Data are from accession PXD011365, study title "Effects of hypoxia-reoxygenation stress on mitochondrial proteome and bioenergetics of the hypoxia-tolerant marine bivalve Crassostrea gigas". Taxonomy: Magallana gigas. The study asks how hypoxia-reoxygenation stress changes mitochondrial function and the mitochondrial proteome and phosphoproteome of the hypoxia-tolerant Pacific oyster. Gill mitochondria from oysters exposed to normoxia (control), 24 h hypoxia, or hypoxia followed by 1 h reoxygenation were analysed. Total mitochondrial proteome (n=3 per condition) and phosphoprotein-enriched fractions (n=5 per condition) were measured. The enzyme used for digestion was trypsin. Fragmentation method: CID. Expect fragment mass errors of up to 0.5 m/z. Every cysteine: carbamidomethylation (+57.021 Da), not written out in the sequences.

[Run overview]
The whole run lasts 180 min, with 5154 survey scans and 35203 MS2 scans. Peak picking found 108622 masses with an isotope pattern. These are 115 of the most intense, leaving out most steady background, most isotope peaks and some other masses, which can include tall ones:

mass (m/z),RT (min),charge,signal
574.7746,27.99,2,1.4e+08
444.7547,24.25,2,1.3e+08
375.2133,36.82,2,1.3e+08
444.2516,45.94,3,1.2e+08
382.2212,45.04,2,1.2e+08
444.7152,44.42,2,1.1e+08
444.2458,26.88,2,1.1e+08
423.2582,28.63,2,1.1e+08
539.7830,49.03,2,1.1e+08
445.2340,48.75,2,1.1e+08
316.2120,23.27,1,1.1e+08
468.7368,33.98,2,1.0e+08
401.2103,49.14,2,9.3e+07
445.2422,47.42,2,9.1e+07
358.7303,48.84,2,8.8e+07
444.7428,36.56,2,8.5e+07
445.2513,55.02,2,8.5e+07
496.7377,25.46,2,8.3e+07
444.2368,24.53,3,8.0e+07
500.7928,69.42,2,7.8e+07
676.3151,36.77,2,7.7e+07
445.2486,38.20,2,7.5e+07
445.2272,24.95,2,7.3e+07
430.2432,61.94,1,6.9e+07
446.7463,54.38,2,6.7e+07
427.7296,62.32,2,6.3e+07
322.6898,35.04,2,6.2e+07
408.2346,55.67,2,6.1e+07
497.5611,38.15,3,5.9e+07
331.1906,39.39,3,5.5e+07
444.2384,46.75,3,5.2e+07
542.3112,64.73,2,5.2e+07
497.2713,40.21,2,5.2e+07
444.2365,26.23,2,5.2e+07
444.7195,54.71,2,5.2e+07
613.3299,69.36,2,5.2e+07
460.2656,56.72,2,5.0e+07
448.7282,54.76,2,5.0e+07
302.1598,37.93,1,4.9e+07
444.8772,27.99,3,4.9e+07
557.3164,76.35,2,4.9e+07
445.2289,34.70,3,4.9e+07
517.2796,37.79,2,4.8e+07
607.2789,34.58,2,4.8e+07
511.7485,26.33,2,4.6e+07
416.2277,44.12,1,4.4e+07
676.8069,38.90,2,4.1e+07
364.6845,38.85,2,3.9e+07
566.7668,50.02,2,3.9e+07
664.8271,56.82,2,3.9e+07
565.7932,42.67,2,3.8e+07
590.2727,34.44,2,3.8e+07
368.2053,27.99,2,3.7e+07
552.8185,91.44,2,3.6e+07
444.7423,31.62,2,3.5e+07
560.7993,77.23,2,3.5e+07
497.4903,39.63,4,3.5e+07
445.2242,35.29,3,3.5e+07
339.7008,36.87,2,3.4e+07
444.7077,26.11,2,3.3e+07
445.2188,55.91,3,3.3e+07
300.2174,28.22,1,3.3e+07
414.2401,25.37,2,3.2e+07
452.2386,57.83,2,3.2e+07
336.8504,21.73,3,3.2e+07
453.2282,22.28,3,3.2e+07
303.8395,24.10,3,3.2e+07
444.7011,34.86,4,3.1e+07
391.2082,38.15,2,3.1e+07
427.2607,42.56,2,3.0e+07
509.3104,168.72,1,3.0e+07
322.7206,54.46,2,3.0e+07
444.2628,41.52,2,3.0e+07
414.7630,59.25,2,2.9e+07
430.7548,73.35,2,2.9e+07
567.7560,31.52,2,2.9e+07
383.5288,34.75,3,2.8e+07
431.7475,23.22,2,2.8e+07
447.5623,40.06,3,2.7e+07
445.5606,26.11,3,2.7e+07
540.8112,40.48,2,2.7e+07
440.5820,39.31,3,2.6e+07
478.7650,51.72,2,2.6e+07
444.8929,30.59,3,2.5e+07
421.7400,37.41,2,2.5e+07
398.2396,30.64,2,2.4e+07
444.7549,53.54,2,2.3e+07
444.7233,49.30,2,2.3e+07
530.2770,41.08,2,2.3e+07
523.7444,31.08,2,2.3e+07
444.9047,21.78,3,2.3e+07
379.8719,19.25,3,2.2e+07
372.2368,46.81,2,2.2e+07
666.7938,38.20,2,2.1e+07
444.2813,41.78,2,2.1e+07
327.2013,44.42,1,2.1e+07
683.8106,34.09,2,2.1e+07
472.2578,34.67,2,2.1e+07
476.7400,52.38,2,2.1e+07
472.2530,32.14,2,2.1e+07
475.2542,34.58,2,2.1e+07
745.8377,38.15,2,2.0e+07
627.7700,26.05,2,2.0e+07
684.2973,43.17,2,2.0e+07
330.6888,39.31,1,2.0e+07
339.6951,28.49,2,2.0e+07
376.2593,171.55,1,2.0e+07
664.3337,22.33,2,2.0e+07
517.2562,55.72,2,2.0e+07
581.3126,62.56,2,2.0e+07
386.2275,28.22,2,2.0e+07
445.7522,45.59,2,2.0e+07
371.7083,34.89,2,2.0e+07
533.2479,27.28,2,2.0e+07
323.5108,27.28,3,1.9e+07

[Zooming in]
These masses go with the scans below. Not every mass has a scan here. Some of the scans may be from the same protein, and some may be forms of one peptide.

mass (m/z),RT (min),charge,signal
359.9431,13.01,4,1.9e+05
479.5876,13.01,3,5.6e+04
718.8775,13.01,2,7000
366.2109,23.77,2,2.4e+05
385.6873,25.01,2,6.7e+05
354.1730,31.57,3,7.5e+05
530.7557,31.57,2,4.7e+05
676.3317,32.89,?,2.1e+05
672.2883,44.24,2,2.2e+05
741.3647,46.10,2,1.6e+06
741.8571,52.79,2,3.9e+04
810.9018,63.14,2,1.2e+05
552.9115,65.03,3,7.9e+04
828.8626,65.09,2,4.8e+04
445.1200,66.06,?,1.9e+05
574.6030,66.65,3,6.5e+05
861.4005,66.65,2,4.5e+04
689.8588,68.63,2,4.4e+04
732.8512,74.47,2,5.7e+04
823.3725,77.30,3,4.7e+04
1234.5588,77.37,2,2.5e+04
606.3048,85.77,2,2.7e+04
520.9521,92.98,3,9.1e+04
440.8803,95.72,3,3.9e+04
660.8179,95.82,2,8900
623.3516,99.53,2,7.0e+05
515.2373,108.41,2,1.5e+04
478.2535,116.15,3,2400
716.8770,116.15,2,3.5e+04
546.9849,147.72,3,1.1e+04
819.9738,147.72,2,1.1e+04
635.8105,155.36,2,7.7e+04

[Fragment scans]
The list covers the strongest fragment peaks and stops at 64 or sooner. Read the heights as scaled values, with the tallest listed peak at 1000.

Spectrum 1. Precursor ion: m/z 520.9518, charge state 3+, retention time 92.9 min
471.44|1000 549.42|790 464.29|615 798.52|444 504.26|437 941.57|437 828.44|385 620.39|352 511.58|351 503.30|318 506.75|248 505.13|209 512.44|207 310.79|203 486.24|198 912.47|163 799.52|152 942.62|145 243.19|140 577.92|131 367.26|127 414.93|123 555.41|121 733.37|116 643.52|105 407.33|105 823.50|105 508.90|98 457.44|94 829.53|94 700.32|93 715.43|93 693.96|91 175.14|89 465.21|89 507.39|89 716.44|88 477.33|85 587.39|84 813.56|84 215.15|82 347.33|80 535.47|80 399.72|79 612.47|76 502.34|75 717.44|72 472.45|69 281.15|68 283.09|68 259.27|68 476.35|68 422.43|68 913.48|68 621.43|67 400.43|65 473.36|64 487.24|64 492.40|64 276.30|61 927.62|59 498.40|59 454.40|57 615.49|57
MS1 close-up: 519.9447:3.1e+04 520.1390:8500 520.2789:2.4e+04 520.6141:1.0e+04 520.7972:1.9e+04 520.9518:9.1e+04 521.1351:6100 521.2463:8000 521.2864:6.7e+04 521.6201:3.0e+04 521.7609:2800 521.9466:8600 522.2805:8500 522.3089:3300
Ranking: {"KSDIGDVILVGGMTR": 0.99}
Protein: Stress-70 protein, mitochondrial (CGI_10016162, K1P9D0, Magallana gigas)
Peak labels:
| m/z | ion |
|---|---|
| 175.14 | y1 |
| 276.30 | y2 |
| 407.33 | y3 |
| 464.29 | y4 |
| 620.39 | y6 |
| 310.79 | y6 2+ |
| 733.37 | y7 |
| 367.26 | y7 2+ |
| 715.43 | b7 |
| 828.44 | b8 |
| 941.57 | b9 |
| 471.44 | b9 2+ |
| 549.42 | b11 2+ |
| 577.92 | b12 2+ |
| 643.52 | b13 2+ |
| 693.96 | b14 2+ |
| 503.30 | y5-H2O |
| 504.26 | y5-NH3 |
| 927.62 | y9-H2O |
| 414.93 | b8 2+ or y8-H2O 2+ |
| 465.21 | y4 M+1 |
| 621.43 | y6 M+1 |
| 829.53 | b8 M+1 |
| 942.62 | b9 M+1 |

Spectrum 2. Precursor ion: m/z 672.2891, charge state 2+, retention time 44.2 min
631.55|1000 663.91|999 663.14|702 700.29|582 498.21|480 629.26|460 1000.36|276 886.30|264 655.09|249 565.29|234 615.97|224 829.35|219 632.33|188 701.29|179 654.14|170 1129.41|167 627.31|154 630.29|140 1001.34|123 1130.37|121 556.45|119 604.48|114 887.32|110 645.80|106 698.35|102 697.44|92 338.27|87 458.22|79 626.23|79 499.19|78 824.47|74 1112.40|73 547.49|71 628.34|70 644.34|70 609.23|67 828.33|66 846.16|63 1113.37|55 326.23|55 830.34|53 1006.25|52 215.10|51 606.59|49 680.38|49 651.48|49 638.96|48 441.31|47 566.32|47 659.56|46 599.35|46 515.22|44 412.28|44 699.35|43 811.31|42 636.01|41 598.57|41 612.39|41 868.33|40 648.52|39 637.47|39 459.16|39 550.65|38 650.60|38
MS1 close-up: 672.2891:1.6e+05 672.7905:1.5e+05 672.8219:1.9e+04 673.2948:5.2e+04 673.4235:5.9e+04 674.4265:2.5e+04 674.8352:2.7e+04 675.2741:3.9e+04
Ranking: {"LTENGEAMCYR": 0.99}
Protein: Receptor-type tyrosine-protein phosphatase N2 (CGI_10018007, K1QUM1, Magallana gigas)
Peak labels:
| m/z | ion |
|---|---|
| 338.27 | y2 |
| 498.21 | y3 |
| 629.26 | y4 |
| 700.29 | y5 |
| 829.35 | y6 |
| 886.30 | y7 |
| 1000.36 | y8 |
| 1129.41 | y9 |
| 565.29 | y9 2+ |
| 615.97 | y10 2+ |
| 215.10 | b2 |
| 458.22 | b4 |
| 515.22 | b5 |
| 644.34 | b6 |
| 1006.25 | b9 |
| 811.31 | y6-H2O |
| 868.33 | y7-H2O |
| 1112.40 | y9-NH3 |
| 556.45 | y9-H2O 2+ |
| 326.23 | b3-H2O |
| 441.31 | b4-NH3 |
| 626.23 | b6-H2O |
| 627.31 | b6-NH3 |
| 698.35 | b7-NH3 |
| 828.33 | b8-H2O |
| 663.14 | precursor-H2O 2+ |
| 499.19 | y3 M+1 |
| 628.34 | b6-NH3 M+1 |
| 630.29 | y4 M+1 |
| 699.35 | b7-NH3 M+1 |
| 701.29 | y5 M+1 |
| 830.34 | y6 M+1 |
| 887.32 | y7 M+1 |
| 1001.34 | y8 M+1 |
| 1113.37 | y9-NH3 M+1 |
| 1130.37 | y9 M+1 |

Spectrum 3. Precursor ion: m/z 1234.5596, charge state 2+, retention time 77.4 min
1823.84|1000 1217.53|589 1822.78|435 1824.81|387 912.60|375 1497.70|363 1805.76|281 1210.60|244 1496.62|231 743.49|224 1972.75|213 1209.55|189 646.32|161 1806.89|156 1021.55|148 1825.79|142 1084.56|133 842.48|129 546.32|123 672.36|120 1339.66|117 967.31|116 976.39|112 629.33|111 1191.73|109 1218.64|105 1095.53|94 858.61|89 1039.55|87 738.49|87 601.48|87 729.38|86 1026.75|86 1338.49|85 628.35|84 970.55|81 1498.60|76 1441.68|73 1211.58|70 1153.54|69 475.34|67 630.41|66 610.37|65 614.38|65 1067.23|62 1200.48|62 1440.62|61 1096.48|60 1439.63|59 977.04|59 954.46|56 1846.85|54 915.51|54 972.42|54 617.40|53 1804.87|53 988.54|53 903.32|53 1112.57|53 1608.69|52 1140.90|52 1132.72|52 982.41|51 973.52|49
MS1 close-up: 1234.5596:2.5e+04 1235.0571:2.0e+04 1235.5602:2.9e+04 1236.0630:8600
Ranking: {"STIDTQPTQGTEGGGGGGEDELFSK": 0.90}
Protein: Small ribosomal subunit protein uS10m (A0A8W8I2Z4, Magallana gigas)
Peak labels:
| m/z | ion |
|---|---|
| 738.49 | y6 |
| 1095.53 | y11 |
| 1209.55 | y13 |
| 1338.49 | y14 |
| 1439.63 | y15 |
| 1496.62 | y16 |
| 1822.78 | y19 |
| 976.39 | y20 2+ |
| 1026.75 | y21 2+ |
| 646.32 | b6 |
| 743.49 | b7 |
| 972.42 | b9 |
| 1021.55 | y10-NH3 |
| 1804.87 | y19-H2O |
| 1805.76 | y19-NH3 |
| 628.35 | b6-H2O |
| 629.33 | b6-NH3 |
| 954.46 | b9-H2O |
| 1112.57 | b11-H2O |
| 1096.48 | y11 M+1 |
| 1440.62 | y15 M+1 |
| 1806.89 | y19-NH3 M+1 |

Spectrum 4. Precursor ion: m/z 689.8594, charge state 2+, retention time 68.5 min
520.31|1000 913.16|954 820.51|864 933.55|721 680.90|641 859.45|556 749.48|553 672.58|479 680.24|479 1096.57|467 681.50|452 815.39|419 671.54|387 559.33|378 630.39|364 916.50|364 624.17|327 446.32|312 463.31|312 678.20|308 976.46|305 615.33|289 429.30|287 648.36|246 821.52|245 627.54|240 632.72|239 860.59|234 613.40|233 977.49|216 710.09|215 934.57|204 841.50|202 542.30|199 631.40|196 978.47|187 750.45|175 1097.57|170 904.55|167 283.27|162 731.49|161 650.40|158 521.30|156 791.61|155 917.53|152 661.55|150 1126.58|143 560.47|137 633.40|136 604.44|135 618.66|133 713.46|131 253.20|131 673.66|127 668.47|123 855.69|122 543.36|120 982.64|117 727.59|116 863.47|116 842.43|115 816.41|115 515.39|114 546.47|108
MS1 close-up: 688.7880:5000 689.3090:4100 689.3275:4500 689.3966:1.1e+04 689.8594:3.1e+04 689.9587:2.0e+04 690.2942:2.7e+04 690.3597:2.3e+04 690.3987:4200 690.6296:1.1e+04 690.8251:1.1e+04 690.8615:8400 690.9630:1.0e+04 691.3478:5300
Ranking: {"NPAYIATQGPLPH": 0.99}
Protein: Receptor-type tyrosine-protein phosphatase N2 (CGI_10018007, K1QUM1, Magallana gigas)
Peak labels:
| m/z | ion |
|---|---|
| 253.20 | y2 |
| 463.31 | y4 |
| 520.31 | y5 |
| 648.36 | y6 |
| 749.48 | y7 |
| 820.51 | y8 |
| 933.55 | y9 |
| 1096.57 | y10 |
| 283.27 | b3 |
| 446.32 | b4 |
| 559.33 | b5 |
| 630.39 | b6 |
| 731.49 | b7 |
| 859.45 | b8 |
| 916.50 | b9 |
| 1126.58 | b11 |
| 429.30 | b4-NH3 |
| 542.30 | b5-NH3 |
| 613.40 | b6-NH3 |
| 713.46 | b7-H2O |
| 841.50 | b8-H2O |
| 680.90 | precursor-H2O 2+ |
| 521.30 | y5 M+1 |
| 560.47 | b5 M+1 |
| 750.45 | y7 M+1 |
| 821.52 | y8 M+1 |
| 860.59 | b8 M+1 |
| 917.53 | b9 M+1 |
| 934.57 | y9 M+1 |
| 1097.57 | y10 M+1 |

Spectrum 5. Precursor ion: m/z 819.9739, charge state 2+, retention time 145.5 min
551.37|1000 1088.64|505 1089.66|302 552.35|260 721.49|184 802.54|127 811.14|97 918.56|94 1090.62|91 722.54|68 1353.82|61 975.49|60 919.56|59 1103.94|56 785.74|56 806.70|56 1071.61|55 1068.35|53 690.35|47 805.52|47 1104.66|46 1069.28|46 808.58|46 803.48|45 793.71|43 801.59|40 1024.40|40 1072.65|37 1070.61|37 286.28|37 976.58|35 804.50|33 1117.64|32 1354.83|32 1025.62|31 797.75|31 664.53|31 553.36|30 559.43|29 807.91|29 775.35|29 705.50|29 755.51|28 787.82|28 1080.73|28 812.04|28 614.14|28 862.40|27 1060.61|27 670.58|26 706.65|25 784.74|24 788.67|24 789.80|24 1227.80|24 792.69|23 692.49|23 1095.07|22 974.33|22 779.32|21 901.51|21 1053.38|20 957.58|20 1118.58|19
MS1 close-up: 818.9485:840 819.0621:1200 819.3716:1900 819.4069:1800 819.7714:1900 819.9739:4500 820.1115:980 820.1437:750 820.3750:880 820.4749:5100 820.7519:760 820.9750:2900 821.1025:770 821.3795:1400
Ranking: {"LLGQFM[Oxidation]LVGIPPAPR[Methyl]": 0.85}
Protein: Stress-70 protein, mitochondrial (CGI_10016162, K1P9D0, Magallana gigas)
Peak labels:
| m/z | ion |
|---|---|
| 286.28 | y2 |
| 551.37 | y5 |
| 664.53 | y6 |
| 721.49 | y7 |
| 1080.73 | y10 |
| 1227.80 | y11 |
| 559.43 | b5 |
| 918.56 | b8 |
| 975.49 | b9 |
| 1088.64 | b10 |
| 1353.82 | b13 |
| 901.51 | b8-NH3 |
| 957.58 | b9-H2O |
| 1070.61 | b10-H2O |
| 1071.61 | b10-NH3 |
| 802.54 | b7-NH3 or y8-H2O |
| 811.14 | precursor-H2O 2+ |
| 552.35 | y5 M+1 |
| 722.54 | y7 M+1 |
| 919.56 | b8 M+1 |
| 976.58 | b9 M+1 |
| 1072.65 | b10-NH3 M+1 |
| 1089.66 | b10 M+1 |
| 1354.83 | b13 M+1 |

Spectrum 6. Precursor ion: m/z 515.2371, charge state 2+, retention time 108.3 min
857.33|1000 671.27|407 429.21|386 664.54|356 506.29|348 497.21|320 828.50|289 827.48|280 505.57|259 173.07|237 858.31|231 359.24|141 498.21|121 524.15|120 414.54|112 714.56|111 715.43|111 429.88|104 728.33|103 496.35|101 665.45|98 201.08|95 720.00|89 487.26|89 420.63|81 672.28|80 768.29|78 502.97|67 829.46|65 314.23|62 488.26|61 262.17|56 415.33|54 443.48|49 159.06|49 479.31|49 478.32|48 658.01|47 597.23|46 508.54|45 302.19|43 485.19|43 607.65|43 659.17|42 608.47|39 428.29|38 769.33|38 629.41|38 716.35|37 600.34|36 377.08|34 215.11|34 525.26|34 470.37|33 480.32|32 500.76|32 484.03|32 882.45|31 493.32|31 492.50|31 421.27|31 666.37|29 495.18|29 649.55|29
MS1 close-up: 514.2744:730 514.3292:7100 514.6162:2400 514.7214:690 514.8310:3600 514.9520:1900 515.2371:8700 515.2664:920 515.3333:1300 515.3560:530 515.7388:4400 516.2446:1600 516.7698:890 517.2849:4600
Ranking: {"TAWFFDDK": 0.99}
Protein: Eukaryotic translation initiation factor 2 subunit 1 (A0A8W8JPT7, Magallana gigas)
Peak labels:
| m/z | ion |
|---|---|
| 262.17 | y2 |
| 377.08 | y3 |
| 524.15 | y4 |
| 671.27 | y5 |
| 857.33 | y6 |
| 429.21 | y6 2+ |
| 173.07 | b2 |
| 359.24 | b3 |
| 768.29 | b6 |
| 159.06 | imm(W) |
| 525.26 | y4 M+1 |
| 672.28 | y5 M+1 |
| 769.33 | b6 M+1 |
| 858.31 | y6 M+1 |

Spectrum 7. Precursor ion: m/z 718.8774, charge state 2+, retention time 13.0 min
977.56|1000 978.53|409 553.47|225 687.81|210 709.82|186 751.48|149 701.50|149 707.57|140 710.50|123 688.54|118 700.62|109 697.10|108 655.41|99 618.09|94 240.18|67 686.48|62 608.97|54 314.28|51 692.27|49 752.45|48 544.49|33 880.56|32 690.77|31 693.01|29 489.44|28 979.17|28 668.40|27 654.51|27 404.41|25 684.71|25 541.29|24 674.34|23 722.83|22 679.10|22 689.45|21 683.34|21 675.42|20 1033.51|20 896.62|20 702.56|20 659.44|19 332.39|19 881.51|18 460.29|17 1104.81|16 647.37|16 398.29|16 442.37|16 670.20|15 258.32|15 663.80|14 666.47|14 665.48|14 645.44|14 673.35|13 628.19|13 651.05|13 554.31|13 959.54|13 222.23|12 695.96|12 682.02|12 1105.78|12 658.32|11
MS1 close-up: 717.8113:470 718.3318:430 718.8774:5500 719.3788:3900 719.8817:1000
Ranking: {"TTEKPEPLHAASR": 0.99}
Protein: Receptor-type tyrosine-protein phosphatase N2 (CGI_10018007, K1QUM1, Magallana gigas)
Peak labels:
| m/z | ion |
|---|---|
| 404.41 | y4 |
| 541.29 | y5 |
| 654.51 | y6 |
| 751.48 | y7 |
| 880.56 | y8 |
| 977.56 | y9 |
| 489.44 | y9 2+ |
| 553.47 | y10 2+ |
| 618.09 | y11 2+ |
| 686.48 | b6 |
| 314.28 | b3-H2O |
| 709.82 | precursor-H2O 2+ |
| 752.45 | y7 M+1 |
| 881.51 | y8 M+1 |
| 978.53 | y9 M+1 |

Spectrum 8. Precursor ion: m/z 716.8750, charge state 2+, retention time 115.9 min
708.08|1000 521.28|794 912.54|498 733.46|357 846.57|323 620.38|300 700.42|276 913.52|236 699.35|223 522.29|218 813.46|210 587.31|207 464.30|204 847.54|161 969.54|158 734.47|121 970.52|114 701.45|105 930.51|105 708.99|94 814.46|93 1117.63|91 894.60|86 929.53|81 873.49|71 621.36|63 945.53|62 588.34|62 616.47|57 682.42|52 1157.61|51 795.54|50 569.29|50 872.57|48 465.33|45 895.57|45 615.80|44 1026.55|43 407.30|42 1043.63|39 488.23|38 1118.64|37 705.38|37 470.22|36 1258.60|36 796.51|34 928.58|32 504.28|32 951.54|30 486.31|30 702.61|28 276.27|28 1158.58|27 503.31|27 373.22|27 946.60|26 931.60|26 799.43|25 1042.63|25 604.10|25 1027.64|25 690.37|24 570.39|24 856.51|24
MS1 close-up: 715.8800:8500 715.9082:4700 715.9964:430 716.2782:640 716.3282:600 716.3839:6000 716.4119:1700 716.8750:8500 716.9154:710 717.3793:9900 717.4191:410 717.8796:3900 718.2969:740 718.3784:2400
Against scan 1, the neutral mass is about 128.10 Da lighter. Shared peaks include scan 1's y2, y3, y4, y6 and y7. Moved by the same mass: that scan's b7 to 587.31 (b6 here), b8 to 700.42 (b7 here), b9 to 813.46 (b8 here).
Ranking: {"SDIGDVILVGGMTR": 0.99}
Protein: Stress-70 protein, mitochondrial (CGI_10016162, K1P9D0, Magallana gigas)
Peak labels:
| m/z | ion |
|---|---|
| 276.27 | y2 |
| 407.30 | y3 |
| 464.30 | y4 |
| 521.28 | y5 |
| 620.38 | y6 |
| 733.46 | y7 |
| 846.57 | y8 |
| 945.53 | y9 |
| 1117.63 | y11 |
| 373.22 | b4 |
| 488.23 | b5 |
| 587.31 | b6 |
| 700.42 | b7 |
| 813.46 | b8 |
| 912.54 | b9 |
| 969.54 | b10 |
| 1026.55 | b11 |
| 1157.61 | b12 |
| 1258.60 | b13 |
| 503.31 | y5-H2O |
| 504.28 | y5-NH3 |
| 928.58 | y9-NH3 |
| 1042.63 | y10-H2O |
| 1043.63 | y10-NH3 |
| 470.22 | b5-H2O |
| 569.29 | b6-H2O |
| 682.42 | b7-H2O |
| 795.54 | b8-H2O |
| 894.60 | b9-H2O |
| 951.54 | b10-H2O |
| 708.08 | precursor-H2O 2+ |
| 465.33 | y4 M+1 |
| 522.29 | y5 M+1 |
| 570.39 | b6-H2O M+1 |
| 588.34 | b6 M+1 |
| 621.36 | y6 M+1 |
| 701.45 | b7 M+1 |
| 734.47 | y7 M+1 |
| 796.51 | b8-H2O M+1 |
| 814.46 | b8 M+1 |
| 847.54 | y8 M+1 |
| 895.57 | b9-H2O M+1 |
| 913.52 | b9 M+1 |
| 946.60 | y9 M+1 |
| 970.52 | b10 M+1 |
| 1027.64 | b11 M+1 |
| 1118.64 | y11 M+1 |
| 1158.58 | b12 M+1 |

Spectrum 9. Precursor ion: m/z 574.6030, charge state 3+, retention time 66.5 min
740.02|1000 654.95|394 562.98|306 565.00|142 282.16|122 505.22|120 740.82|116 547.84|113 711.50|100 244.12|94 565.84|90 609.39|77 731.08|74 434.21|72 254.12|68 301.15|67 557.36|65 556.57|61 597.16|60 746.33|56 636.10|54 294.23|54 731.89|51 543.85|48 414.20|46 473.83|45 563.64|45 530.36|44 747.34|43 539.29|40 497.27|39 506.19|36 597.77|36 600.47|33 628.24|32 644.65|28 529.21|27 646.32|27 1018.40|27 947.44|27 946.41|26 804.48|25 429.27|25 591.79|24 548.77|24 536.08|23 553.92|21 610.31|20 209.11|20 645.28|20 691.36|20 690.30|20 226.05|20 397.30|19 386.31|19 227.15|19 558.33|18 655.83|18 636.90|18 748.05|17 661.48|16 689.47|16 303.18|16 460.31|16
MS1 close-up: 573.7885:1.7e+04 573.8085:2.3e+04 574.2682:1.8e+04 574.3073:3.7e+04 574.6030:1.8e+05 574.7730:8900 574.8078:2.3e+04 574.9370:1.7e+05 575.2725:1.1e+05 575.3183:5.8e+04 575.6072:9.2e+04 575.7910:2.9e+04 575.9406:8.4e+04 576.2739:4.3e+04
Ranking: {"DQGLDVTKDNMAMQR": 0.99}
Protein: Stress-70 protein, mitochondrial (CGI_10016162, K1P9D0, Magallana gigas)
Peak labels:
| m/z | ion |
|---|---|
| 303.18 | y2 |
| 434.21 | y3 |
| 505.22 | y4 |
| 497.27 | y8 2+ |
| 547.84 | y9 2+ |
| 654.95 | y11 2+ |
| 711.50 | y12 2+ |
| 740.02 | y13 2+ |
| 244.12 | b2 |
| 301.15 | b3 |
| 414.20 | b4 |
| 529.21 | b5 |
| 628.24 | b6 |
| 429.27 | b8 2+ |
| 543.85 | b10 2+ |
| 609.39 | b11 2+ |
| 506.19 | y4 M+1 |

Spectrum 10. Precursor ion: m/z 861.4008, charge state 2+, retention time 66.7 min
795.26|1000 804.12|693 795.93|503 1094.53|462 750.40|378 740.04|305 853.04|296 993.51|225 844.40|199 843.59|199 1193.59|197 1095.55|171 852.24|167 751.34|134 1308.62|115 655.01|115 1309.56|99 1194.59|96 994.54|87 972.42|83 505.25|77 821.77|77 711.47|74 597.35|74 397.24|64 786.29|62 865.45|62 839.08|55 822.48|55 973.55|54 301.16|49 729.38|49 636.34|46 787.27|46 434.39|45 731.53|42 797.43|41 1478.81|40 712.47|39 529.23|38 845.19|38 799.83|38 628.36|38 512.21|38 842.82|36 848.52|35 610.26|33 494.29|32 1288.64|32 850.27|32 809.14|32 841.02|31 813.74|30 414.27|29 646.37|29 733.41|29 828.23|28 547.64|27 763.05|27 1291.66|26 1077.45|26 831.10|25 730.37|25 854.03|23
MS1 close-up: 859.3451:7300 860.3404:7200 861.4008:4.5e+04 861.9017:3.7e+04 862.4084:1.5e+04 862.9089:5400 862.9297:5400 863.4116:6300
Same neutral mass as scan 9, at another charge and at about the same time. Recurring here: scan 9's b3, b4, b5, b6, y4, y11 2+ and y13 2+.
Ranking: {"DQGLDVTKDNMAMQR": 0.99}
Protein: Stress-70 protein, mitochondrial (CGI_10016162, K1P9D0, Magallana gigas)
Peak labels:
| m/z | ion |
|---|---|
| 505.25 | y4 |
| 636.34 | y5 |
| 750.40 | y6 |
| 865.45 | y7 |
| 993.51 | y8 |
| 1094.53 | y9 |
| 1193.59 | y10 |
| 597.35 | y10 2+ |
| 1308.62 | y11 |
| 655.01 | y11 2+ |
| 1478.81 | y13 |
| 740.04 | y13 2+ |
| 804.12 | y14 2+ |
| 301.16 | b3 |
| 414.27 | b4 |
| 529.23 | b5 |
| 628.36 | b6 |
| 729.38 | b7 |
| 972.42 | b9 |
| 1288.64 | b12 |
| 733.41 | y6-NH3 |
| 1077.45 | y9-NH3 |
| 1291.66 | y11-NH3 |
| 397.24 | b4-NH3 |
| 512.21 | b5-NH3 |
| 610.26 | b6-H2O |
| 852.24 | precursor-H2O 2+ |
| 730.37 | b7 M+1 |
| 751.34 | y6 M+1 |
| 973.55 | b9 M+1 |
| 994.54 | y8 M+1 |
| 1095.55 | y9 M+1 |
| 1194.59 | y10 M+1 |
| 1309.56 | y11 M+1 |

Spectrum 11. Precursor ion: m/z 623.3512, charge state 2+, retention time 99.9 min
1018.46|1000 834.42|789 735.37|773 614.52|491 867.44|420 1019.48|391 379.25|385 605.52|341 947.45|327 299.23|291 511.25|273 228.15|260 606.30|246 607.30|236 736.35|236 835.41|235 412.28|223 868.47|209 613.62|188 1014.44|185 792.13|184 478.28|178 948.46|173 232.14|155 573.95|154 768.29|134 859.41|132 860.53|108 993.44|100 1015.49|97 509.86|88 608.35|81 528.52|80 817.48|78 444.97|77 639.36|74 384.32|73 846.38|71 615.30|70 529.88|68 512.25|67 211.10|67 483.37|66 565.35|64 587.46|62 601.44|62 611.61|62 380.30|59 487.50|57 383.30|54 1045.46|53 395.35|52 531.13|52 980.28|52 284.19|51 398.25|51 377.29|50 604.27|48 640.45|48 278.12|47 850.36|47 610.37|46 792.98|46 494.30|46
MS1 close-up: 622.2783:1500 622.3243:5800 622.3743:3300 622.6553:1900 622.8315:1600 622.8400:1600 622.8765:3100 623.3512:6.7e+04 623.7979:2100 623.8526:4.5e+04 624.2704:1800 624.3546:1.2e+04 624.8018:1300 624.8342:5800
Ranking: {"VQALVQEVFGR": 0.99}
Protein: Stress-70 protein, mitochondrial (CGI_10016162, K1P9D0, Magallana gigas)
Peak labels:
| m/z | ion |
|---|---|
| 232.14 | y2 |
| 379.25 | y3 |
| 478.28 | y4 |
| 607.30 | y5 |
| 735.37 | y6 |
| 834.42 | y7 |
| 947.45 | y8 |
| 1018.46 | y9 |
| 509.86 | y9 2+ |
| 573.95 | y10 2+ |
| 228.15 | b2 |
| 299.23 | b3 |
| 412.28 | b4 |
| 511.25 | b5 |
| 639.36 | b6 |
| 768.29 | b7 |
| 867.44 | b8 |
| 1014.44 | b9 |
| 817.48 | y7-NH3 |
| 211.10 | b2-NH3 |
| 395.35 | b4-NH3 |
| 494.30 | b5-NH3 |
| 850.36 | b8-NH3 |
| 384.32 | a4 |
| 483.37 | a5 |
| 614.52 | precursor-H2O 2+ |
| 380.30 | y3 M+1 |
| 512.25 | b5 M+1 |
| 608.35 | y5 M+1 |
| 736.35 | y6 M+1 |
| 835.41 | y7 M+1 |
| 868.47 | b8 M+1 |
| 948.46 | y8 M+1 |
| 1015.49 | b9 M+1 |
| 1019.48 | y9 M+1 |

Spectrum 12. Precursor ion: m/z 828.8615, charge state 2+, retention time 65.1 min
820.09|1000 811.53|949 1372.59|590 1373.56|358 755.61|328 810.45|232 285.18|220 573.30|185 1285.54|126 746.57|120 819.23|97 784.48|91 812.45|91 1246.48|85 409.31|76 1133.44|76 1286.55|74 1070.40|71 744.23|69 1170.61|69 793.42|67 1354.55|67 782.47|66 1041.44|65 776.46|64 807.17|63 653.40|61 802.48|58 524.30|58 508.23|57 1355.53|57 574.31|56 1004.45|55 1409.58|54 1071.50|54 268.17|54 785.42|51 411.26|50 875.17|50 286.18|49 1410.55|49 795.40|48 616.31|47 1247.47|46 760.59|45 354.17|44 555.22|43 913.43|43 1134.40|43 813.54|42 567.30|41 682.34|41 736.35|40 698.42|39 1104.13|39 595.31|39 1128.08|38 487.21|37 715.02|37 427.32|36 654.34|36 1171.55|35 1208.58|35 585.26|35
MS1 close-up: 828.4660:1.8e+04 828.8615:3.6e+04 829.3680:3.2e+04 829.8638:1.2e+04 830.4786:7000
Ranking: {"FHSDEQMEELYTK": 0.99}
Protein: Eukaryotic translation initiation factor 2 subunit 1 (A0A8W8JPT7, Magallana gigas)
Peak labels:
| m/z | ion |
|---|---|
| 411.26 | y3 |
| 524.30 | y4 |
| 653.40 | y5 |
| 782.47 | y6 |
| 913.43 | y7 |
| 1041.44 | y8 |
| 1170.61 | y9 |
| 1285.54 | y10 |
| 1372.59 | y11 |
| 755.61 | y12 2+ |
| 285.18 | b2 |
| 487.21 | b4 |
| 616.31 | b5 |
| 744.23 | b6 |
| 1004.45 | b8 |
| 1133.44 | b9 |
| 1246.48 | b10 |
| 1409.58 | b11 |
| 1354.55 | y11-H2O |
| 746.57 | y12-H2O 2+ |
| 354.17 | b3-H2O |
| 820.09 | precursor-H2O 2+ |
| 1134.40 | b9 M+1 |
| 1171.55 | y9 M+1 |
| 1247.47 | b10 M+1 |
| 1286.55 | y10 M+1 |
| 1373.56 | y11 M+1 |
| 1410.55 | b11 M+1 |

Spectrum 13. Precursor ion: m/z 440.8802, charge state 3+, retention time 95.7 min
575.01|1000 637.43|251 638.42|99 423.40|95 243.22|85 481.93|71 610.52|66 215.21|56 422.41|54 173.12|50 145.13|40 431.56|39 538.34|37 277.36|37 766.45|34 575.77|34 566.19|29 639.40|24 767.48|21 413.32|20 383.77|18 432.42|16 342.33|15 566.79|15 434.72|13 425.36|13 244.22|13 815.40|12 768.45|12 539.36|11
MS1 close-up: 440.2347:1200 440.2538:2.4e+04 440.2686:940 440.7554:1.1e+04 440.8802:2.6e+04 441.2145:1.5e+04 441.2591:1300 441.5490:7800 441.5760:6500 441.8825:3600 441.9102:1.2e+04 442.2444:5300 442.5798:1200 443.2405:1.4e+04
Relative to scan 6, the neutral mass is about 291.16 Da heavier. The peaks in common include scan 6's b2. Moved by the same mass, divided by the ion's charge: scan 6's y4 to 815.40 (y6 here), y6 2+ to 575.01 (y8 2+ here).
Ranking: {"TAWFFDDKYK": 0.99}
Protein: Eukaryotic translation initiation factor 2 subunit 1 (A0A8W8JPT7, Magallana gigas)
Peak labels:
| m/z | ion |
|---|---|
| 277.36 | y4 2+ |
| 815.40 | y6 |
| 481.93 | y7 2+ |
| 575.01 | y8 2+ |
| 610.52 | y9 2+ |
| 173.12 | b2 |
| 145.13 | a2 |

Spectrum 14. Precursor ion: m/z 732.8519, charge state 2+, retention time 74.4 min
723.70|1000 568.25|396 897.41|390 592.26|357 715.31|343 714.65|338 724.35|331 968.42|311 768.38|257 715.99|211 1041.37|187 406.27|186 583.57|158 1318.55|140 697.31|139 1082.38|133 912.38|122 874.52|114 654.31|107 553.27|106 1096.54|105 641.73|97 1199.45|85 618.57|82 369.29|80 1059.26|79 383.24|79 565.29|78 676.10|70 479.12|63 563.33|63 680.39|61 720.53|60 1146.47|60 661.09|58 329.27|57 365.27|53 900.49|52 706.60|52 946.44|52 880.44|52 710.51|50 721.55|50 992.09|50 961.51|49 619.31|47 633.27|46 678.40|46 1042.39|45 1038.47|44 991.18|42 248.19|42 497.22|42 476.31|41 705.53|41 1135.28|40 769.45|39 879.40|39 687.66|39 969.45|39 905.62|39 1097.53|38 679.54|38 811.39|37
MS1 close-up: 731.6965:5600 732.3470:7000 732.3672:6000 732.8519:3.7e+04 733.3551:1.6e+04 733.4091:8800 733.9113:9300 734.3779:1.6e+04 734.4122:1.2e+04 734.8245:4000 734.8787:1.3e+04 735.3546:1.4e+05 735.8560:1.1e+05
Ranking: {"[Gln->pyro-Glu]-QAVTNAENTFSATK": 0.99}
Protein: Stress-70 protein, mitochondrial (CGI_10016162, K1P9D0, Magallana gigas)
Peak labels:
| m/z | ion |
|---|---|
| 248.19 | y2 |
| 406.27 | y4 |
| 553.27 | y5 |
| 654.31 | y6 |
| 768.38 | y7 |
| 897.41 | y8 |
| 968.42 | y9 |
| 1082.38 | y10 |
| 592.26 | y11 2+ |
| 641.73 | y12 2+ |
| 383.24 | b4 |
| 497.22 | b5 |
| 568.25 | b6 |
| 697.31 | b7 |
| 811.39 | b8 |
| 912.38 | b9 |
| 1146.47 | b11 |
| 1318.55 | b13 |
| 879.40 | y8-H2O |
| 880.44 | y8-NH3 |
| 365.27 | b4-H2O |
| 479.12 | b5-H2O |
| 680.39 | b7-NH3 |
| 1041.37 | b10-H2O |
| 1199.45 | b12-H2O |
| 723.70 | precursor-H2O 2+ |
| 769.45 | y7 M+1 |
| 969.45 | y9 M+1 |

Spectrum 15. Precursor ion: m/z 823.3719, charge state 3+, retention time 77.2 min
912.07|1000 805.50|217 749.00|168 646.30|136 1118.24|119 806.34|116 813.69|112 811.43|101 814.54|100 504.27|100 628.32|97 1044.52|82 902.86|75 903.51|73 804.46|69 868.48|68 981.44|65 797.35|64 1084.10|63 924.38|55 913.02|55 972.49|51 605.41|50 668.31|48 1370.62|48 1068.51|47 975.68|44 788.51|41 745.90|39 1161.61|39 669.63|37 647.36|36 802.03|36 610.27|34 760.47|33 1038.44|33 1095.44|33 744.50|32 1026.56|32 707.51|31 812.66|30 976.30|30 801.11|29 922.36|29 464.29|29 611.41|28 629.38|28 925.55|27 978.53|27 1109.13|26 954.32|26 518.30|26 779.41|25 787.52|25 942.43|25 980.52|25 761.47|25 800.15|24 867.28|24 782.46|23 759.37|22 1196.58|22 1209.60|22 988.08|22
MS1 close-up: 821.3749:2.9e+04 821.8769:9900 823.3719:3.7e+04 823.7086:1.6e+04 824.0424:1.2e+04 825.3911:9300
Same neutral mass as scan 3, at another charge and at about the same time. Recurring here: scan 3's b6, b9, y11, y13 and y21 2+.
Ranking: {"STIDTQPTQGTEGGGGGGEDELFSK": 0.99}
Protein: Small ribosomal subunit protein uS10m (A0A8W8I2Z4, Magallana gigas)
Peak labels:
| m/z | ion |
|---|---|
| 867.28 | y7 |
| 924.38 | y8 |
| 981.44 | y9 |
| 1038.44 | y10 |
| 1095.44 | y11 |
| 1209.60 | y13 |
| 749.00 | y16 2+ |
| 912.07 | y19 2+ |
| 1026.56 | y21 2+ |
| 1084.10 | y22 2+ |
| 518.30 | b5 |
| 646.30 | b6 |
| 972.49 | b9 |
| 1044.52 | b22 2+ |
| 1118.24 | b23 2+ |
| 628.32 | b6-H2O |
| 629.38 | b6-H2O M+1 |
| 647.36 | b6 M+1 |
| 925.55 | y8 M+1 |

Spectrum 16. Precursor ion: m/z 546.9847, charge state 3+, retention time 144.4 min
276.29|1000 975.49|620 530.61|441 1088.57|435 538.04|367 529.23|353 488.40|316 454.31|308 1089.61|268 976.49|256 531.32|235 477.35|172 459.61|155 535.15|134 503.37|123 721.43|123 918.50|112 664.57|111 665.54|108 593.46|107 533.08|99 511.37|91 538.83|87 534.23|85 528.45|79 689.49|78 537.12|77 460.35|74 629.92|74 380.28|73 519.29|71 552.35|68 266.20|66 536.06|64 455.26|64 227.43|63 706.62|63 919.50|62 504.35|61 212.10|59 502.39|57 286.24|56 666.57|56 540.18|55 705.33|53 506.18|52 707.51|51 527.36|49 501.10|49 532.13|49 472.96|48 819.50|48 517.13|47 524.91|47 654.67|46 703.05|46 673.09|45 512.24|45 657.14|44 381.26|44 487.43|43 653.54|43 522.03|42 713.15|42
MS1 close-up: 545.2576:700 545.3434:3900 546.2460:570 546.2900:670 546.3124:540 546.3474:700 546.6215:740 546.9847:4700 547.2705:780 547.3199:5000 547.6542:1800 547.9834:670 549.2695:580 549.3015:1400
Same neutral mass as scan 5, at another charge. Recurring here: that scan's b8, b9, b10, y2, y6 and y7.
Ranking: {"LLGQFM[Oxidation]LVGIPPAPR[Methyl]": 0.85}
Protein: Stress-70 protein, mitochondrial (CGI_10016162, K1P9D0, Magallana gigas)
Peak labels:
| m/z | ion |
|---|---|
| 286.24 | y2 |
| 454.31 | y4 |
| 276.29 | y5 2+ |
| 664.57 | y6 |
| 721.43 | y7 |
| 819.50 | b7 |
| 918.50 | b8 |
| 459.61 | b8 2+ |
| 975.49 | b9 |
| 488.40 | b9 2+ |
| 1088.57 | b10 |
| 593.46 | b11 2+ |
| 266.20 | b3-H2O |
| 531.32 | a5 |
| 455.26 | y4 M+1 |
| 919.50 | b8 M+1 |
| 976.49 | b9 M+1 |
| 1089.61 | b10 M+1 |

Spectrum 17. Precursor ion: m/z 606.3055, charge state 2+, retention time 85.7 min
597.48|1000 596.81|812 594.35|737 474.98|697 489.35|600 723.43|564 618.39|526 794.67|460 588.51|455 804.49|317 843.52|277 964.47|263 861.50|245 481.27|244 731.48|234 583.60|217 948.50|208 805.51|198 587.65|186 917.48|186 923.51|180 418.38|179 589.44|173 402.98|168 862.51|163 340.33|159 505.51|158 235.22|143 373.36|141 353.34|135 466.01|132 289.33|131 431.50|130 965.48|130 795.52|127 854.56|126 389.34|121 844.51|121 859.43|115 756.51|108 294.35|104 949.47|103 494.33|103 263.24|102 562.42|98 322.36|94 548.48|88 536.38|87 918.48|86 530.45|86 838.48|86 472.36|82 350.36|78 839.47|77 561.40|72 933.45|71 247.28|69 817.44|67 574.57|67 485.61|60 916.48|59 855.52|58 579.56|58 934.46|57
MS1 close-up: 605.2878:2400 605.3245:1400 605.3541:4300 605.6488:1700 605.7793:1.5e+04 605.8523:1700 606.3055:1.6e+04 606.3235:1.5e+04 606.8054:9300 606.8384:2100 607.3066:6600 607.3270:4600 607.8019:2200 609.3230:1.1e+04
Ranking: {"[Gln->pyro-Glu]-QLQQLEAENR": 0.99}
Protein: Eukaryotic translation initiation factor 2 subunit 1 (A0A8W8JPT7, Magallana gigas)
Peak labels:
| m/z | ion |
|---|---|
| 289.33 | y2 |
| 418.38 | y3 |
| 489.35 | y4 |
| 618.39 | y5 |
| 731.48 | y6 |
| 859.43 | y7 |
| 494.33 | y8 2+ |
| 353.34 | b3 |
| 481.27 | b4 |
| 594.35 | b5 |
| 723.43 | b6 |
| 923.51 | b8 |
| 597.48 | precursor-H2O 2+ |

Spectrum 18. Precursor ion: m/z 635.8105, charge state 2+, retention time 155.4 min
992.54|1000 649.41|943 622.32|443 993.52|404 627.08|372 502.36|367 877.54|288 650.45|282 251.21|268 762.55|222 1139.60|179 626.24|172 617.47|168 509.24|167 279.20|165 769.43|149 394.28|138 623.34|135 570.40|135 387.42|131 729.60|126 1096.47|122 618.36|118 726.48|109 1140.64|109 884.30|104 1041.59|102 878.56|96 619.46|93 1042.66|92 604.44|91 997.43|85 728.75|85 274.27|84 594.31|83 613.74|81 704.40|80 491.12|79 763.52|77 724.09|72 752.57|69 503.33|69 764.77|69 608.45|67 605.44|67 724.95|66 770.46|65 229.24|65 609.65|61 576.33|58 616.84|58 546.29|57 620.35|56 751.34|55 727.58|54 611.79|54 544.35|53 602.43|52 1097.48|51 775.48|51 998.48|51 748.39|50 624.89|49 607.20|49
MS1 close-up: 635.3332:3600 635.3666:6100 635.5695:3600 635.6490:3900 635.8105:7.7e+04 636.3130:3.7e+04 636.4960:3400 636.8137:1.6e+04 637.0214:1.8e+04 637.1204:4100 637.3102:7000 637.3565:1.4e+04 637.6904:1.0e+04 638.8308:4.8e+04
Ranking: {"MFDDLFDLVR": 0.99}
Protein: Enoyl-[acyl-carrier-protein] reductase, mitochondrial (A0A8W8JBB1, Magallana gigas)
Peak labels:
| m/z | ion |
|---|---|
| 274.27 | y2 |
| 387.42 | y3 |
| 502.36 | y4 |
| 649.41 | y5 |
| 762.55 | y6 |
| 877.54 | y7 |
| 992.54 | y8 |
| 1139.60 | y9 |
| 570.40 | y9 2+ |
| 279.20 | b2 |
| 394.28 | b3 |
| 509.24 | b4 |
| 622.32 | b5 |
| 769.43 | b6 |
| 884.30 | b7 |
| 997.43 | b8 |
| 1096.47 | b9 |
| 491.12 | b4-H2O |
| 751.34 | b6-H2O |
| 251.21 | a2 |
| 594.31 | a5 |
| 627.08 | precursor-H2O 2+ |
| 503.33 | y4 M+1 |
| 623.34 | b5 M+1 |
| 650.45 | y5 M+1 |
| 763.52 | y6 M+1 |
| 770.46 | b6 M+1 |
| 878.56 | y7 M+1 |
| 993.52 | y8 M+1 |
| 998.48 | b8 M+1 |
| 1097.48 | b9 M+1 |
| 1140.64 | y9 M+1 |

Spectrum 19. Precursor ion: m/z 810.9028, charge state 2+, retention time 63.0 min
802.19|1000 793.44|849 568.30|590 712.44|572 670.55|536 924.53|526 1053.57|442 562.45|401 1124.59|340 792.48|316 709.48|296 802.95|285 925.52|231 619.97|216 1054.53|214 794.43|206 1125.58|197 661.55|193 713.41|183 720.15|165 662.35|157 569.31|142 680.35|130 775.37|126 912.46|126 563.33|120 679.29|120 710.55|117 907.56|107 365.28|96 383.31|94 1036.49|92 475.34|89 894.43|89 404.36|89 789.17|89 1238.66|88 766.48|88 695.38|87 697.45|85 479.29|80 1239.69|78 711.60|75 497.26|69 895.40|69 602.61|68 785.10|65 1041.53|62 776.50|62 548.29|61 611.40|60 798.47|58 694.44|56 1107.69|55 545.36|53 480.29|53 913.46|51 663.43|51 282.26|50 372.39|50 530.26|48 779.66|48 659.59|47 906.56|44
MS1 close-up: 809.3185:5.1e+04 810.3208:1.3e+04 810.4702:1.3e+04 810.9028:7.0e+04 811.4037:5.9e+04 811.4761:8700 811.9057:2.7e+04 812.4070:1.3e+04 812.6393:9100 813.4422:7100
Against scan 14, the neutral mass is about 156.10 Da heavier. The peaks in common include that scan's b4, b5, b6, b7 and b9. Shifted by that mass: scan 14's y2 to 404.36 (y3 here), y4 to 562.45 (y5 here), y5 to 709.48 (y6 here), y7 to 924.53 (y8 here), y8 to 1053.57 (y9 here).
Ranking: {"[Gln->pyro-Glu]-QAVTNAENTFSATKR": 0.99}
Protein: Stress-70 protein, mitochondrial (CGI_10016162, K1P9D0, Magallana gigas)
Peak labels:
| m/z | ion |
|---|---|
| 404.36 | y3 |
| 475.34 | y4 |
| 562.45 | y5 |
| 709.48 | y6 |
| 924.53 | y8 |
| 1053.57 | y9 |
| 1124.59 | y10 |
| 1238.66 | y11 |
| 619.97 | y11 2+ |
| 670.55 | y12 2+ |
| 720.15 | y13 2+ |
| 282.26 | b3 |
| 383.31 | b4 |
| 497.26 | b5 |
| 568.30 | b6 |
| 697.45 | b7 |
| 912.46 | b9 |
| 545.36 | y5-NH3 |
| 906.56 | y8-H2O |
| 907.56 | y8-NH3 |
| 1036.49 | y9-NH3 |
| 1107.69 | y10-NH3 |
| 661.55 | y12-H2O 2+ |
| 365.28 | b4-H2O |
| 479.29 | b5-H2O |
| 679.29 | b7-H2O |
| 680.35 | b7-NH3 |
| 894.43 | b9-H2O |
| 1041.53 | b10-H2O |
| 793.44 | b8-H2O or y7-NH3 |
| 802.19 | precursor-H2O 2+ |
| 563.33 | y5 M+1 |
| 569.31 | b6 M+1 |
| 710.55 | y6 M+1 |
| 913.46 | b9 M+1 |
| 925.52 | y8 M+1 |
| 1054.53 | y9 M+1 |
| 1125.58 | y10 M+1 |
| 1239.69 | y11 M+1 |

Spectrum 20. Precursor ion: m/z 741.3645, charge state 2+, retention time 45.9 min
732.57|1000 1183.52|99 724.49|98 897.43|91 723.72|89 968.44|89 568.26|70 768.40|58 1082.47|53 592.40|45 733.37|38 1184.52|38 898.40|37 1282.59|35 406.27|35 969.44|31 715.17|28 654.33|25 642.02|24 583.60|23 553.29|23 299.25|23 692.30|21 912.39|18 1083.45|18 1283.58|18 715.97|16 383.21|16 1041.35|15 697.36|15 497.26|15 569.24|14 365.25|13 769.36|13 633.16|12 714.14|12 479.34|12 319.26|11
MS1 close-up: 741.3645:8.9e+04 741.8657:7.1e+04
Relative to scan 14, this peptide measures about 17.03 Da heavier. Recurring here: scan 14's y5, y6, y7, y8, y9, y10, y11 2+ and y12 2+.
Ranking: {"QAVTNAENTFSATK": 0.99}
Protein: Stress-70 protein, mitochondrial (CGI_10016162, K1P9D0, Magallana gigas)
Peak labels:
| m/z | ion |
|---|---|
| 319.26 | y3 |
| 406.27 | y4 |
| 553.29 | y5 |
| 654.33 | y6 |
| 768.40 | y7 |
| 897.43 | y8 |
| 968.44 | y9 |
| 1082.47 | y10 |
| 1183.52 | y11 |
| 592.40 | y11 2+ |
| 1282.59 | y12 |
| 642.02 | y12 2+ |
| 299.25 | b3 |
| 383.21 | b4-NH3 |
| 497.26 | b5-NH3 |
| 568.26 | b6-NH3 |
| 912.39 | b9-NH3 |
| 732.57 | precursor-H2O 2+ |
| 569.24 | b6-NH3 M+1 |
| 769.36 | y7 M+1 |
| 898.40 | y8 M+1 |
| 969.44 | y9 M+1 |
| 1083.45 | y10 M+1 |
| 1184.52 | y11 M+1 |
| 1283.58 | y12 M+1 |

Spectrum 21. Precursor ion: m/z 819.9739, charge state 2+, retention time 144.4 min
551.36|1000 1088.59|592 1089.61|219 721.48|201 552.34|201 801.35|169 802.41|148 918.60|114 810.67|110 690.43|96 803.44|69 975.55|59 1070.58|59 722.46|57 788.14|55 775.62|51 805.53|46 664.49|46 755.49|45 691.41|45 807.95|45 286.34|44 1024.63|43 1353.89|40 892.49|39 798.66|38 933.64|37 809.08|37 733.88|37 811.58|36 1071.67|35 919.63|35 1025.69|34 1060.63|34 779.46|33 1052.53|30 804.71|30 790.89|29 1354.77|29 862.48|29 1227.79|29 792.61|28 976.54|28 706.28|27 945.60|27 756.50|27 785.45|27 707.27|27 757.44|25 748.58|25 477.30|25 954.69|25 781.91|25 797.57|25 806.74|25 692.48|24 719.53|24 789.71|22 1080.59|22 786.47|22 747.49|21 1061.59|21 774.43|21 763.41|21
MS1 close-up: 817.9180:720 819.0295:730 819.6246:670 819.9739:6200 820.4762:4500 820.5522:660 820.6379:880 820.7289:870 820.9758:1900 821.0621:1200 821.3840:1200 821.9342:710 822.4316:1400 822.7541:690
Same precursor as scan 5. Shared peaks include scan 5's b10, b13, y2, y5, y6, y7, y10 and y11.
Ranking: {"LLGQFM[Oxidation]LVGIPPAPR[Methyl]": 0.85}
Protein: Stress-70 protein, mitochondrial (CGI_10016162, K1P9D0, Magallana gigas)
Peak labels:
| m/z | ion |
|---|---|
| 286.34 | y2 |
| 551.36 | y5 |
| 664.49 | y6 |
| 721.48 | y7 |
| 933.64 | y9 |
| 1080.59 | y10 |
| 1227.79 | y11 |
| 918.60 | b8 |
| 975.55 | b9 |
| 1088.59 | b10 |
| 1353.89 | b13 |
| 801.35 | b7-H2O |
| 1070.58 | b10-H2O |
| 552.34 | y5 M+1 |
| 722.46 | y7 M+1 |
| 919.63 | b8 M+1 |
| 976.54 | b9 M+1 |
| 1089.61 | b10 M+1 |
| 1354.77 | b13 M+1 |

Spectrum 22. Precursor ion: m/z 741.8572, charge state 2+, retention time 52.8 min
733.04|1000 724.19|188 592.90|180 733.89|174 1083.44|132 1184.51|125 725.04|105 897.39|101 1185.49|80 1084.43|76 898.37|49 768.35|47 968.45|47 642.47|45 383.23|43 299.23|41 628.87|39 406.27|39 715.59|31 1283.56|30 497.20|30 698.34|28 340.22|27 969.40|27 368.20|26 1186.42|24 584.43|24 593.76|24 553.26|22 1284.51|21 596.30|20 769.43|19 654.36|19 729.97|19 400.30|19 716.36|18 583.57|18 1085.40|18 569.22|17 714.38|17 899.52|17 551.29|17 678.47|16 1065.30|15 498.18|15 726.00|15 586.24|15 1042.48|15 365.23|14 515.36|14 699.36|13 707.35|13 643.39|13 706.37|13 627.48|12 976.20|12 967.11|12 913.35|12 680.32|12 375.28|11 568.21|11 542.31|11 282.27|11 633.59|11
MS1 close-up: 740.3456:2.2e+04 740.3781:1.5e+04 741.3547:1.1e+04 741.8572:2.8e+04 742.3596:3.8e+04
Relative to scan 20, this peptide measures about 0.99 Da heavier. Shared peaks include that scan's b3, y4, y5, y7, y8, y9 and y12 2+.
Ranking: {"QAVTN[Deamidated]AENTFSATK": 0.99}
Protein: Stress-70 protein, mitochondrial (CGI_10016162, K1P9D0, Magallana gigas)
Peak labels:
| m/z | ion |
|---|---|
| 406.27 | y4 |
| 553.26 | y5 |
| 768.35 | y7 |
| 897.39 | y8 |
| 968.45 | y9 |
| 1083.44 | y10 |
| 1184.51 | y11 |
| 592.90 | y11 2+ |
| 1283.56 | y12 |
| 642.47 | y12 2+ |
| 299.23 | b3 |
| 383.23 | b4-NH3 |
| 497.20 | b5-H2O |
| 698.34 | b7-NH3 |
| 733.04 | precursor-H2O 2+ |
| 699.36 | b7-NH3 M+1 |
| 769.43 | y7 M+1 |
| 898.37 | y8 M+1 |
| 969.40 | y9 M+1 |
| 1084.43 | y10 M+1 |
| 1185.49 | y11 M+1 |
| 1284.51 | y12 M+1 |

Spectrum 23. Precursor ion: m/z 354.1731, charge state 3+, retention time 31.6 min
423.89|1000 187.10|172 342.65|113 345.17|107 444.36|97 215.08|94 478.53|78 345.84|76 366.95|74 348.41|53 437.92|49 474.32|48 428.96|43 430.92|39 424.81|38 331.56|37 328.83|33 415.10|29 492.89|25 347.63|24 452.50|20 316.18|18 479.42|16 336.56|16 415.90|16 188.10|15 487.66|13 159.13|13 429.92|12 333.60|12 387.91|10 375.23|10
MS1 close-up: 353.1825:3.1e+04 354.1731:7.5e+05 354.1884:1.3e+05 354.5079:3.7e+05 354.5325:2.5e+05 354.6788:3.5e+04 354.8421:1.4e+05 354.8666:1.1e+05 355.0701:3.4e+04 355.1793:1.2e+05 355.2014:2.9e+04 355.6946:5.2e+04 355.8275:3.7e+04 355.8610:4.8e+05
Ranking: {"DVNAHEFTK": 0.90}
Protein: Small ribosomal subunit protein eS19 (A0A8W8L2H8, Magallana gigas)
Peak labels:
| m/z | ion |
|---|---|
| 366.95 | y6 2+ |
| 423.89 | y7 2+ |
| 215.08 | b2 |
| 187.10 | a2 |

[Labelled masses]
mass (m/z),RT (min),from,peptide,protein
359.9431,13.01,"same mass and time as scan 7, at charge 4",TTEKPEPLHAASR,Receptor-type tyrosine-protein phosphatase N2 (K1QUM1)
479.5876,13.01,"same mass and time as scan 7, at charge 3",TTEKPEPLHAASR,Receptor-type tyrosine-protein phosphatase N2 (K1QUM1)
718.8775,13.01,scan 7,TTEKPEPLHAASR,Receptor-type tyrosine-protein phosphatase N2 (K1QUM1)
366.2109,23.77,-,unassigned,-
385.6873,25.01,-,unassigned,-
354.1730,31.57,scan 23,DVNAHEFTK,Small ribosomal subunit protein eS19 (A0A8W8L2H8)
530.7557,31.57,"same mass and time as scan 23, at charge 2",DVNAHEFTK,Small ribosomal subunit protein eS19 (A0A8W8L2H8)
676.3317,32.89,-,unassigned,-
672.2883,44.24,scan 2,LTENGEAMCYR,Receptor-type tyrosine-protein phosphatase N2 (K1QUM1)
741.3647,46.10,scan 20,QAVTNAENTFSATK,"Stress-70 protein, mitochondrial (K1P9D0)"
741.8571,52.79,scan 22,QAVTN[Deamidated]AENTFSATK,"Stress-70 protein, mitochondrial (K1P9D0)"
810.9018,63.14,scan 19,[Gln->pyro-Glu]-QAVTNAENTFSATKR,"Stress-70 protein, mitochondrial (K1P9D0)"
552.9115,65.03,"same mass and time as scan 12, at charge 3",FHSDEQMEELYTK,Eukaryotic translation initiation factor 2 subunit 1 (A0A8W8JPT7)
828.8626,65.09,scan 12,FHSDEQMEELYTK,Eukaryotic translation initiation factor 2 subunit 1 (A0A8W8JPT7)
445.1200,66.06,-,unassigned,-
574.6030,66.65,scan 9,DQGLDVTKDNMAMQR,"Stress-70 protein, mitochondrial (K1P9D0)"
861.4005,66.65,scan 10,DQGLDVTKDNMAMQR,"Stress-70 protein, mitochondrial (K1P9D0)"
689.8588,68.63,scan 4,NPAYIATQGPLPH,Receptor-type tyrosine-protein phosphatase N2 (K1QUM1)
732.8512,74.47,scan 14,[Gln->pyro-Glu]-QAVTNAENTFSATK,"Stress-70 protein, mitochondrial (K1P9D0)"
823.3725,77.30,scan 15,STIDTQPTQGTEGGGGGGEDELFSK,Small ribosomal subunit protein uS10m (A0A8W8I2Z4)
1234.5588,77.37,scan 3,STIDTQPTQGTEGGGGGGEDELFSK,Small ribosomal subunit protein uS10m (A0A8W8I2Z4)
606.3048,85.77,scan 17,[Gln->pyro-Glu]-QLQQLEAENR,Eukaryotic translation initiation factor 2 subunit 1 (A0A8W8JPT7)
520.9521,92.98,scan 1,KSDIGDVILVGGMTR,"Stress-70 protein, mitochondrial (K1P9D0)"
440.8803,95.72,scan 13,TAWFFDDKYK,Eukaryotic translation initiation factor 2 subunit 1 (A0A8W8JPT7)
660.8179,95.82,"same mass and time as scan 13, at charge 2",TAWFFDDKYK,Eukaryotic translation initiation factor 2 subunit 1 (A0A8W8JPT7)
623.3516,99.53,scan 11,VQALVQEVFGR,"Stress-70 protein, mitochondrial (K1P9D0)"
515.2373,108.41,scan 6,TAWFFDDK,Eukaryotic translation initiation factor 2 subunit 1 (A0A8W8JPT7)
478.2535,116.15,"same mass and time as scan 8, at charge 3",SDIGDVILVGGMTR,"Stress-70 protein, mitochondrial (K1P9D0)"
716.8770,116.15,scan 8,SDIGDVILVGGMTR,"Stress-70 protein, mitochondrial (K1P9D0)"
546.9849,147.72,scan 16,LLGQFM[Oxidation]LVGIPPAPR[Methyl],"Stress-70 protein, mitochondrial (K1P9D0)"
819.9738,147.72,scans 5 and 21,LLGQFM[Oxidation]LVGIPPAPR[Methyl],"Stress-70 protein, mitochondrial (K1P9D0)"
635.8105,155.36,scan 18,MFDDLFDLVR,"Enoyl-[acyl-carrier-protein] reductase, mitochondrial (A0A8W8JBB1)"

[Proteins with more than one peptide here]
- Scans 1, 5, 8, 9, 10, 11, 14, 16, 19, 20, 21 and 22: 7 peptides of Stress-70 protein, mitochondrial (CGI_10016162, K1P9D0, Magallana gigas). These scans cover residues 124-138, 309-323, 393-407, 411-421 and 515-529 of its 703 residues.
- Scans 2, 4 and 7: 3 peptides of Receptor-type tyrosine-protein phosphatase N2 (CGI_10018007, K1QUM1, Magallana gigas). These scans cover residues 675-687, 807-819 and 842-852 of its 1009 residues.
- Scans 6, 12, 13 and 17: 4 peptides of Eukaryotic translation initiation factor 2 subunit 1 (A0A8W8JPT7, Magallana gigas). These scans cover residues 120-142 and 287-296 of its 327 residues.